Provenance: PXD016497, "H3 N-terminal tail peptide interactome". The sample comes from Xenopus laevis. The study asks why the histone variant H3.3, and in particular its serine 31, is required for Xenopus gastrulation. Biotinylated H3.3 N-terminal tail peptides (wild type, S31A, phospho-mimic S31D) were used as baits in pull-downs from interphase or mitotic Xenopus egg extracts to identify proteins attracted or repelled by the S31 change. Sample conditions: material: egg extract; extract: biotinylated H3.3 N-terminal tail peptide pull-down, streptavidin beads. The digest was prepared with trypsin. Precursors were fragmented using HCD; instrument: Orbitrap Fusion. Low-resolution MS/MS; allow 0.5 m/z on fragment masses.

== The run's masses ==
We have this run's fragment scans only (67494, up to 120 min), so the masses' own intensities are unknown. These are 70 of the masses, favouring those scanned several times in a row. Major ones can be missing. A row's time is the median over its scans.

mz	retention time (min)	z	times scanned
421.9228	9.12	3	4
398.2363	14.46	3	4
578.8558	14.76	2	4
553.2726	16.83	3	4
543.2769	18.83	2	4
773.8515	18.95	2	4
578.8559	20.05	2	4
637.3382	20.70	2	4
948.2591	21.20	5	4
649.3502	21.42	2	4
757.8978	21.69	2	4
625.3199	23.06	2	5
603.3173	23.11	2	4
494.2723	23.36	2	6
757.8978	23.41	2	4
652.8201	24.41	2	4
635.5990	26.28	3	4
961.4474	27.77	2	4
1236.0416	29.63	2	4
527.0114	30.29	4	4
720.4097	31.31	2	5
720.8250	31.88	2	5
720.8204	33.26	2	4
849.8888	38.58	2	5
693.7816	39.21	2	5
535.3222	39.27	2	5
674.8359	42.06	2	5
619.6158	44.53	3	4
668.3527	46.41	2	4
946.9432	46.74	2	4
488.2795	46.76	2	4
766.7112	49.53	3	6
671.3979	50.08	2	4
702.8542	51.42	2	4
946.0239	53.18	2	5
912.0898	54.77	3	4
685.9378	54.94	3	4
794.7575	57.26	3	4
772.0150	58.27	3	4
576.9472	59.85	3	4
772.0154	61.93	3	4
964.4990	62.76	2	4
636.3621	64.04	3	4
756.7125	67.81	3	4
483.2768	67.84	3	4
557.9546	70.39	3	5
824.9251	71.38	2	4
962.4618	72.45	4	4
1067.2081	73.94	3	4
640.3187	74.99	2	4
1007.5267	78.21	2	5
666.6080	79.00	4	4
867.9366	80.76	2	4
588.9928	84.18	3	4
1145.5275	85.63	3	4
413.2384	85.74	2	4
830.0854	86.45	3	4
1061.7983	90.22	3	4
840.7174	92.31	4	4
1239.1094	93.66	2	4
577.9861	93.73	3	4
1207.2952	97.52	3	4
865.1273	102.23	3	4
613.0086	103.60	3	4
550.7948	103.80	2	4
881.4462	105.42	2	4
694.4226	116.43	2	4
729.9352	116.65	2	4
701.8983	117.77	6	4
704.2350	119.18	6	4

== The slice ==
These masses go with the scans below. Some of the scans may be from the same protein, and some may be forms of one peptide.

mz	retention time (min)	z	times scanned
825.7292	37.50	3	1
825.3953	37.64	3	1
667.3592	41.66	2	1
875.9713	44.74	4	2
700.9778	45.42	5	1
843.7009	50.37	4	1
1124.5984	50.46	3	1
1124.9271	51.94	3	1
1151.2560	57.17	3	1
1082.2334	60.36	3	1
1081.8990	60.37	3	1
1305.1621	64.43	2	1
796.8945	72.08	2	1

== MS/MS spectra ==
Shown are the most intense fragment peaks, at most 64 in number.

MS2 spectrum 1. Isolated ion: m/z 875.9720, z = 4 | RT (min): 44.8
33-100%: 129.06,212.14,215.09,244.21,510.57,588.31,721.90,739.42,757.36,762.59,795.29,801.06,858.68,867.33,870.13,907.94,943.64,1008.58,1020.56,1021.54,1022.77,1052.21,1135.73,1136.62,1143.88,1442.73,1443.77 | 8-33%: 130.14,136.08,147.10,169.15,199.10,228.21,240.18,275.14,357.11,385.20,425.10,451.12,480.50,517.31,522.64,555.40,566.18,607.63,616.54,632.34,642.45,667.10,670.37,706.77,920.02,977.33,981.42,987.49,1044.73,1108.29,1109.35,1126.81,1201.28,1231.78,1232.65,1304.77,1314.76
Peak labels:
147.10 y1
275.14 y2
1044.73 y9
1442.73 y13
721.90 y13++
801.06 y15++
858.68 y16++
907.94 y17++
1022.77 y20++
1135.73 y22++
757.36 y22+++
228.21 b4++
1020.56 b9
1231.78 b11
616.54 b11++
385.20 y3-H2O
1126.81 y22-H2O++
240.18 b2-NH3
129.06 y1-H2O or b2++
943.64 y8 or y18++
1443.77 y13 iso1
Peptide call: KKPTPIQLNPNPEGTAVN(+0.98)GTPTAETNLEALQKK
ID confidence: high

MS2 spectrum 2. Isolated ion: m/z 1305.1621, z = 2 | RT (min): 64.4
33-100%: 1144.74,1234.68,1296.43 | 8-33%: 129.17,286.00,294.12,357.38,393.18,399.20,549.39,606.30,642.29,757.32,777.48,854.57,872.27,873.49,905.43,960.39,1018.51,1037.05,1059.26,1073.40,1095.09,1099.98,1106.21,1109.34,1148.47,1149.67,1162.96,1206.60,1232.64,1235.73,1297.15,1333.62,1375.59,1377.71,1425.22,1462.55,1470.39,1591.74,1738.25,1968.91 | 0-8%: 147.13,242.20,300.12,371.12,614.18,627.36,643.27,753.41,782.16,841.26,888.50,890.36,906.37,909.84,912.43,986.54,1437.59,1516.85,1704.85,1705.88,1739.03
Peak labels:
147.13 y1
294.12 y2
393.18 y3
549.39 y5
606.30 y6
777.48 y8
905.43 y10
1018.51 y11
1234.68 y13
1333.62 y14
1106.21 y21++
286.00 b3
399.20 b4
642.29 b6
757.32 b7
872.27 b8
1148.47 b10
1375.59 b12
1462.55 b13
1591.74 b14
1704.85 b15
888.50 y10-NH3
371.12 a4
614.18 a6
129.17 a2 or y1-H2O
1296.43 precursor-H2O++
643.27 b6 iso1
906.37 y10 iso1
1235.73 y13 iso1
1705.88 b15 iso1
Peptide call: VGELKDDDFEKVSELGAGNGGVVFK
ID confidence: very high

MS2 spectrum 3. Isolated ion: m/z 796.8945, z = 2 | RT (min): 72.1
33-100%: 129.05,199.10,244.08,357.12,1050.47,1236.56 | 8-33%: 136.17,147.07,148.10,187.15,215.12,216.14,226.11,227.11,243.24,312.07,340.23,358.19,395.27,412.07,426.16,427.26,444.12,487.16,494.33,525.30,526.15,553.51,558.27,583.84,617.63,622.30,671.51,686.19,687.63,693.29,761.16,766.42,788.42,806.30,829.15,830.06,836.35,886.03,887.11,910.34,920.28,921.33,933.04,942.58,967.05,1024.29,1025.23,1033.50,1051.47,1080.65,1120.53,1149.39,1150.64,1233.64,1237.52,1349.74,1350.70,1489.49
Peak labels:
147.07 y1
494.33 y4
622.30 y5
693.29 y6
806.30 y7
921.33 y8
1050.47 y9
1149.39 y10
1236.56 y11
1349.74 y12
244.08 b2
357.12 b3
444.12 b4
129.05 y1-H2O
226.11 b2-H2O
227.11 b2-NH3
340.23 b3-NH3
426.16 b4-H2O
525.30 b5-H2O
526.15 b5-NH3
216.14 a2
1051.47 y9 iso1
1237.52 y11 iso1
1350.70 y12 iso1
Peptide call: NELSVEDLAQFEAK
ID confidence: very high

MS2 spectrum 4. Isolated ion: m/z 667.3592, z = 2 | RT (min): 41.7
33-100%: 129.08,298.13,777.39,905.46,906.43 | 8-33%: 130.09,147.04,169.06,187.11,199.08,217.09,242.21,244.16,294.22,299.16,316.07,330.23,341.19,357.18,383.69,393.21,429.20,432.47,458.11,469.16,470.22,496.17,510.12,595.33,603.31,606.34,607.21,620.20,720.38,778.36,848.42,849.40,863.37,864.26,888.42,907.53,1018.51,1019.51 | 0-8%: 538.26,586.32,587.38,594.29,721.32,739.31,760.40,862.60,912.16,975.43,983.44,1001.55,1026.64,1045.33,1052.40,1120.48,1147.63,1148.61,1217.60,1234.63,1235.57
Relative to scan 2, this peptide measures about 1275.61 Da lighter. Shared peaks include that scan's y1, y2, y3, y6, y8, y10, y11 and y13. Shifted by that mass: scan 2's b13 to 187.11 (b2 here), b14 to 316.07 (b3 here), b15 to 429.20 (b4 here).
Peak labels:
147.04 y1
294.22 y2
393.21 y3
606.34 y6
720.38 y7
777.39 y8
848.42 y9
905.46 y10
1018.51 y11
1147.63 y12
1234.63 y13
187.11 b2
316.07 b3
429.20 b4
129.08 y1-H2O
760.40 y8-NH3
888.42 y10-NH3
1001.55 y11-NH3
1217.60 y13-NH3
169.06 b2-H2O
298.13 b3-H2O
469.16 b5-NH3
586.32 a7
721.32 y7 iso1
778.36 y8 iso1
849.40 y9 iso1
1148.61 y12 iso1
Peptide call: VSELGAGNGGVVFK
ID confidence: very high

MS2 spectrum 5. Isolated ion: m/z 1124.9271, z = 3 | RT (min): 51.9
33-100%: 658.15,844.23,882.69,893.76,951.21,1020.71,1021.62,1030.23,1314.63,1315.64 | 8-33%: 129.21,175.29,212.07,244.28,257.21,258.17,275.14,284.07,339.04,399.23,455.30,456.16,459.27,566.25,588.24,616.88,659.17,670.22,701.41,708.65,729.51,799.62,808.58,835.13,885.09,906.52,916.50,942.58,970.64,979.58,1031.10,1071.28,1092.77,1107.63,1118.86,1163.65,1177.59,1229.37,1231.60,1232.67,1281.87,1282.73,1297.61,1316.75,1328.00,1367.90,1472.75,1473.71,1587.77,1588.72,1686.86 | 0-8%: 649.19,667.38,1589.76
Relative to scan 1, this peptide measures about 128.10 Da lighter. Recurring here: that scan's b9 and b11. Shifted by that mass, divided by the ion's charge: that scan's y9 to 916.50 (y8 here), y13 to 1314.63 (y12 here), y13++ to 658.15 (y12++ here).
Peak labels:
275.14 y2
459.27 y4
588.24 y5
701.41 y6
916.50 y8
1314.63 y12
658.15 y12++
708.65 y13++
1472.75 y14
1587.77 y15
257.21 b2
455.30 b4
906.52 b8
1020.71 b9
1231.60 b11
729.51 b13++
808.58 b15++
893.76 b17++
951.21 b18++
979.58 b19++
1030.23 b20++
1229.37 b24++
1297.61 y12-NH3
1281.87 y25-H2O++
970.64 b19-H2O++
129.21 b2++ or y1-H2O
835.13 b16-H2O++ or y16-H2O++
844.23 b16++ or y16++
1686.86 y16 or b16
1118.86 precursor-H2O+++
1232.67 b11 iso1
1315.64 y12 iso1
1588.72 y15 iso1
Peptide call: KKPTPIQLNPNPEGTAVN(+0.98)GTPTAETNLEALQK
ID confidence: moderate
Other candidates: KKPTPIQLN(+0.98)PNPEGTAVNGTPTAETNLEALQK [very low]; KKPTPIQLNPN(+0.98)PEGTAVNGTPTAETNLEALQK [very low]
Too few site-determining ions to place the modification firmly.

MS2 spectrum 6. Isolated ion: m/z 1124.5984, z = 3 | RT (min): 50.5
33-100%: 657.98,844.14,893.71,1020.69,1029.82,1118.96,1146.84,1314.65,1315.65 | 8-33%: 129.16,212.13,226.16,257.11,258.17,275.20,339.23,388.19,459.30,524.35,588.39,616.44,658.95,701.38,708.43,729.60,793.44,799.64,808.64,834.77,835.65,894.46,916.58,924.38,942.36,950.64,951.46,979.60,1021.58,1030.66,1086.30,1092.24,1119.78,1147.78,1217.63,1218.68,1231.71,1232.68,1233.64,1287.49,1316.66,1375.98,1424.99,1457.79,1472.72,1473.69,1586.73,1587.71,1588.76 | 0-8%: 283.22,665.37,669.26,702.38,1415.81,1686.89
Peak labels:
275.20 y2
388.19 y3
459.30 y4
588.39 y5
701.38 y6
916.58 y8
1217.63 y11
1314.65 y12
657.98 y12++
1415.81 y13
708.43 y13++
1472.72 y14
1586.73 y15
665.37 b6
793.44 b7
1231.71 b11
616.44 b11++
1457.79 b13
729.60 b13++
808.64 b15++
1686.89 b16
844.14 b16++
893.71 b17++
950.64 b18++
1029.82 b20++
524.35 a5
129.16 b2++ or y1-H2O
257.11 b2 or y2-H2O
1020.69 b9 or b20-H2O++
702.38 y6 iso1
1218.68 y11 iso1
1232.68 b11 iso1
1315.65 y12 iso1
1473.69 y14 iso1
1587.71 y15 iso1
Peptide call: KKPTPIQLNPNPEGTAVNGTPTAETNLEALQK
ID confidence: very high

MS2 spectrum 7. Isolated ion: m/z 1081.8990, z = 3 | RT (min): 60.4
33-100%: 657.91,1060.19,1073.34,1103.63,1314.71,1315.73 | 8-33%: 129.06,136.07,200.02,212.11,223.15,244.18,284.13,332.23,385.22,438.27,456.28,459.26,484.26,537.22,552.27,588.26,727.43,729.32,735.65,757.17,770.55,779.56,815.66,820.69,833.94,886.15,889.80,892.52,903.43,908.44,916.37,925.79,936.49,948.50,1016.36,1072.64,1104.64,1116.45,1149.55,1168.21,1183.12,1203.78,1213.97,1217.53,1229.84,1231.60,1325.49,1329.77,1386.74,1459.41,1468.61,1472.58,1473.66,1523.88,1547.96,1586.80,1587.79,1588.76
Relative to scan 6, the neutral mass is about 128.10 Da lighter. Shared peaks include scan 6's y4, y5, y8, y11, y12, y12++ and y15. Shifted by that mass, divided by the ion's charge: scan 6's b6 to 537.22 (b5 here), b11 to 1103.63 (b10 here), b11++ to 552.27 (b10++ here), b13 to 1329.77 (b12 here).
Peak labels:
459.26 y4
588.26 y5
916.37 y8
1116.45 y10
1217.53 y11
1314.71 y12
657.91 y12++
1586.80 y15
1459.41 y28++
537.22 b5
892.52 b8
1103.63 b10
552.27 b10++
1329.77 b12
1386.74 b13
129.06 y1-H2O
820.69 b16-H2O++
1104.64 b10 iso1
1315.73 y12 iso1
Peptide call: KPTPIQLNPNPEGTAVNGTPTAETNLEALQK
ID confidence: very high

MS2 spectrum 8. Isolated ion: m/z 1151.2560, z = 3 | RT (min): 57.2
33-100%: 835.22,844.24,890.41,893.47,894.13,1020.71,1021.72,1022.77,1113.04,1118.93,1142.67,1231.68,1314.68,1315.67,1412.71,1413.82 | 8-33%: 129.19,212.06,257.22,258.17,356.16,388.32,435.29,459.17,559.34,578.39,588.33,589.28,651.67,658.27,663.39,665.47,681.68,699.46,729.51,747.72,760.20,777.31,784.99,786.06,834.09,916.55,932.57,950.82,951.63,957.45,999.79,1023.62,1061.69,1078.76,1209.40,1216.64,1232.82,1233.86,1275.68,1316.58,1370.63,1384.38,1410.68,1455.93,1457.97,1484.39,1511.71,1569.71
Compared with scan 6, this peptide measures about 79.97 Da heavier. The peaks in common include that scan's b16++, b17++, b18++, y3, y4, y5, y8 and y12.
Peak labels:
388.32 y3
459.17 y4
588.33 y5
916.55 y8
1314.68 y12
834.09 y15++
1216.64 y23++
257.22 b2
665.47 b6
1231.68 b11
1457.97 b13
729.51 b13++
844.24 b16++
893.47 b17++
950.82 b18++
258.17 y2-NH3
699.46 y13-H3PO4++
784.99 y15-H3PO4++
835.22 b16-H2O++
129.19 b2++ or y1-H2O
1020.71 b9 or b20-H3PO4++
1118.93 precursor-H3PO4+++
1232.82 b11 iso1
1315.67 y12 iso1
Peptide call: KKPTPIQLNPNPEGTAVNGT(+79.97)PTAETNLEALQK
ID confidence: high

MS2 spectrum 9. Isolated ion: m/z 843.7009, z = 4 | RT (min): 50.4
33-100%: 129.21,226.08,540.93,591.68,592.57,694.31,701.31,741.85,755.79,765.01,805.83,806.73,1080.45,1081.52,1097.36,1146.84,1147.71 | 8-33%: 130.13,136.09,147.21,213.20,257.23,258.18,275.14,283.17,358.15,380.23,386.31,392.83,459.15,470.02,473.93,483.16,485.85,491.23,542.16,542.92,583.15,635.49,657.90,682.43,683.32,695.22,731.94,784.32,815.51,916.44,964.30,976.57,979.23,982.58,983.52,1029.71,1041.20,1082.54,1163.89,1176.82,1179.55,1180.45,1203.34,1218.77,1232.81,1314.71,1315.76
Same neutral mass as scan 6, in a different charge state and at about the same time. The peaks in common include scan 6's b20++, y2, y4, y6, y8, y12 and y12++.
Peak labels:
147.21 y1
275.14 y2
459.15 y4
701.31 y6
815.51 y7
916.44 y8
1314.71 y12
657.90 y12++
1176.82 y23++
257.23 b2
979.23 b19++
1029.71 b20++
258.18 y2-NH3
129.21 b2++ or y1-H2O
1315.76 y12 iso1
Peptide call: KKPTPIQLNPNPEGTAVNGTPTAETNLEALQK
ID confidence: high

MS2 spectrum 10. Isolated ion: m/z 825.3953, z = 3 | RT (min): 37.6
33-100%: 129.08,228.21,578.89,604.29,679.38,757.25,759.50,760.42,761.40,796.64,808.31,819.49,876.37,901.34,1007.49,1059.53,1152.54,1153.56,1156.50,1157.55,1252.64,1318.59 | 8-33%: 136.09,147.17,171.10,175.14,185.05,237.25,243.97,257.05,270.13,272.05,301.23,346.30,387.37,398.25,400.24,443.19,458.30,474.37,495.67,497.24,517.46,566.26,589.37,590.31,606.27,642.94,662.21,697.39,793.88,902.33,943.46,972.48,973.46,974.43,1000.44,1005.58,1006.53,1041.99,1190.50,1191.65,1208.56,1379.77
Peak labels:
175.14 y1
757.25 y7
901.34 y9
972.48 y10
1059.53 y11
1156.50 y12
578.89 y12++
642.94 y13++
808.31 y16++
943.46 y18++
1000.44 y19++
796.64 y22+++
589.37 b5
1190.50 b10
1318.59 b11
171.10 b2-H2O
272.05 b3-H2O
458.30 b4-H2O
819.49 precursor-H2O+++
902.33 y9 iso1
973.46 y10 iso1
1157.55 y12 iso1
Peptide call: STTWINRDSEKPSAGSFSGFGSR
ID confidence: very high

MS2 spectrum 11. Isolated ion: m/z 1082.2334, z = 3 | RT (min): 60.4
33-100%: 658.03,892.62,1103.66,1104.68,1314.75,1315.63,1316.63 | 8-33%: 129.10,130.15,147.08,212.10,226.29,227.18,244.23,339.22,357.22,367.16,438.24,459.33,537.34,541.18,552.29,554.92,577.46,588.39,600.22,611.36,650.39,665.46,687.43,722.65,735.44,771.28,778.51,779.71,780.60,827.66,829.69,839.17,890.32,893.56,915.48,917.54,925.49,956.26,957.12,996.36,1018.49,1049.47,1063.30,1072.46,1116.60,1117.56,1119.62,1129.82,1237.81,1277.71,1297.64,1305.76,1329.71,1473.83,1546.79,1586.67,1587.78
Relative to scan 7, this peptide measures about 1.00 Da heavier. Shared peaks include that scan's b5, b8, b10, b10++, b12, y4 and y5.
Peak labels:
147.08 y1
459.33 y4
588.39 y5
917.54 y8
1117.56 y10
1473.83 y14
226.29 b2
537.34 b5
665.46 b6
778.51 b7
892.62 b8
1103.66 b10
552.29 b10++
1329.71 b12
829.69 b16++
915.48 b18++
129.10 y1-H2O
1297.64 y12-H2O
1119.62 y22-H2O++
893.56 b8 iso1
1104.68 b10 iso1
Peptide call: KPTPIQLNPNPEGTAVNGTPTAETN(+0.98)LEALQK
ID confidence: low
Other candidates: KPTPIQLNPNPEGTAVNGTPTAETNLEALQK via the M+1 peak [very low]; KPTPIQLNPNPEGTAVN(+0.98)GTPTAETNLEALQK [very low]

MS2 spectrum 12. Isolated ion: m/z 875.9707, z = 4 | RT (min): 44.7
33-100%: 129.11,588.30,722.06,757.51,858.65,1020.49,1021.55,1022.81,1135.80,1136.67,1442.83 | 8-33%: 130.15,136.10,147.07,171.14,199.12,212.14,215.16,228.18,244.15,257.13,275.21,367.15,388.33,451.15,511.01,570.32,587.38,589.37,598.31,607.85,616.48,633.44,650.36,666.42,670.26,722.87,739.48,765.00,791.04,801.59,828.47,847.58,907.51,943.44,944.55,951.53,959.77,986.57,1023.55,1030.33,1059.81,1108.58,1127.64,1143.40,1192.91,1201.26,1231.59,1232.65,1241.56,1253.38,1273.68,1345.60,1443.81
Peak labels:
147.07 y1
275.21 y2
587.38 y5
1345.60 y12
1442.83 y13
722.06 y13++
858.65 y16++
1022.81 y20++
1135.80 y22++
757.51 y22+++
1192.91 y23++
1241.56 y24++
257.13 b2
228.18 b4++
1020.49 b9
511.01 b9++
1231.59 b11
616.48 b11++
1030.33 b20++
570.32 y5-NH3
129.11 b2++ or y1-H2O
943.44 y8 or y18++
1232.65 b11 iso1
1443.81 y13 iso1
Peptide call: KKPTPIQLNPNPEGTAVN(+0.98)GTPTAETNLEALQKK
ID confidence: low
Other candidates: KKPTPIQLNPNPEGTAVNGTPTAETNLEALQ(+0.98)KK [very low]; KKPTPIQLNPNPEGTAVNGTPTAETN(+0.98)LEALQKK [very low]
Too few site-determining ions to place the modification firmly.

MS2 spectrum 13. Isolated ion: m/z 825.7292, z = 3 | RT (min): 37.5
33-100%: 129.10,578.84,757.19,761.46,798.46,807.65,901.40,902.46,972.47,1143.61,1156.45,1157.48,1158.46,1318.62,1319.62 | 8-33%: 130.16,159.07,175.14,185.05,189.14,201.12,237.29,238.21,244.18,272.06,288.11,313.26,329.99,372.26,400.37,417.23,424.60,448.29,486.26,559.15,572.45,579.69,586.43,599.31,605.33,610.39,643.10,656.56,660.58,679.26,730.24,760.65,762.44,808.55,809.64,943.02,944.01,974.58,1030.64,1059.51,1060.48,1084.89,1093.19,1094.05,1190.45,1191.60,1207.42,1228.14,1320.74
Peak labels:
175.14 y1
610.39 y6
901.40 y9
972.47 y10
1059.51 y11
1156.45 y12
578.84 y12++
643.10 y13++
1093.19 y20++
1143.61 y21++
189.14 b2
974.58 b8
1190.45 b10
1318.62 b11
244.18 y2-H2O
272.06 b3-H2O
448.29 y4-H2O or a4
159.07 imm. W
902.46 y9 iso1
1060.48 y11 iso1
1157.48 y12 iso1
1191.60 b10 iso1
1319.62 b11 iso1
Peptide call: STTWINRDSEKPSAGSFSGFGSR via the M+1 peak
ID confidence: very high

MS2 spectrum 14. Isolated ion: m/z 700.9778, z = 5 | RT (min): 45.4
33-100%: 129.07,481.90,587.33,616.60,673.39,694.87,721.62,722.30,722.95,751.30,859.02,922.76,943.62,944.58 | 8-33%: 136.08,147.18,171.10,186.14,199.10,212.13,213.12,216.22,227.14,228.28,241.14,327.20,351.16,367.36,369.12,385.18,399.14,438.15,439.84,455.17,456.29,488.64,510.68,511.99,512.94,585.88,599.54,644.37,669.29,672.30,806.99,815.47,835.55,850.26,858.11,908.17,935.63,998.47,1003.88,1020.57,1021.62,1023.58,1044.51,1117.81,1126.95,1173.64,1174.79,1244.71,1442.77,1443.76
Same neutral mass as scan 1, at another charge. Shared peaks include that scan's b9, b11++, y1, y9, y13, y13++ and y17++.
Peak labels:
147.18 y1
587.33 y5
943.62 y8
1044.51 y9
1173.64 y10
1244.71 y11
673.39 y12++
1442.77 y13
722.30 y13++
908.17 y17++
455.17 b4
1020.57 b9
1117.81 b10
616.60 b11++
129.07 y1-H2O or b2++
1021.62 b9 iso1
1174.79 y10 iso1
Peptide call: KKPTPIQLNPNPEGTAVN(+0.98)GTPTAETNLEALQKK
ID confidence: moderate
Other candidates: KKPTPIQLNPN(+0.98)PEGTAVNGTPTAETNLEALQKK [very low]

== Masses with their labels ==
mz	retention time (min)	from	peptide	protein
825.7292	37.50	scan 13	STTWINRDSEKPSAGSFSGFGSR via the M+1 peak	nup42
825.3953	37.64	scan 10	STTWINRDSEKPSAGSFSGFGSR	nup42
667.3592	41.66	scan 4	VSELGAGNGGVVFK	map2k1
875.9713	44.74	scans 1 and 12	KKPTPIQLNPNPEGTAVN(+0.98)GTPTAETNLEALQKK	map2k1
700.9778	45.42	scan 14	KKPTPIQLNPNPEGTAVN(+0.98)GTPTAETNLEALQKK (uncertain)	map2k1
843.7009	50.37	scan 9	KKPTPIQLNPNPEGTAVNGTPTAETNLEALQK	map2k1
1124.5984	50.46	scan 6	KKPTPIQLNPNPEGTAVNGTPTAETNLEALQK	map2k1
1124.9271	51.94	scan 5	KKPTPIQLNPNPEGTAVN(+0.98)GTPTAETNLEALQK (site uncertain)	map2k1
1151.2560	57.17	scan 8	KKPTPIQLNPNPEGTAVNGT(+79.97)PTAETNLEALQK	map2k1
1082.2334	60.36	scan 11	KPTPIQLNPNPEGTAVNGTPTAETN(+0.98)LEALQK (modification uncertain)	map2k1
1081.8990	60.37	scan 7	KPTPIQLNPNPEGTAVNGTPTAETNLEALQK	map2k1
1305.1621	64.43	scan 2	VGELKDDDFEKVSELGAGNGGVVFK	map2k1
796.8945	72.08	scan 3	NELSVEDLAQFEAK	nup42

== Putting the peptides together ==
- Scans 1, 2, 4, 5, 6, 7, 8, 9, 11, 12 and 14: 5 peptides of Dual specificity mitogen-activated protein kinase kinase 1 (map2k1, Q05116). These scans cover residues 4-36 and 60-84 of its 395 residues.
- Scans 3, 10 and 13: 2 peptides of Nucleoporin NUP42 (nup42, Q5XGN1). These scans cover residues 91-113 and 458-471 of its 491 residues.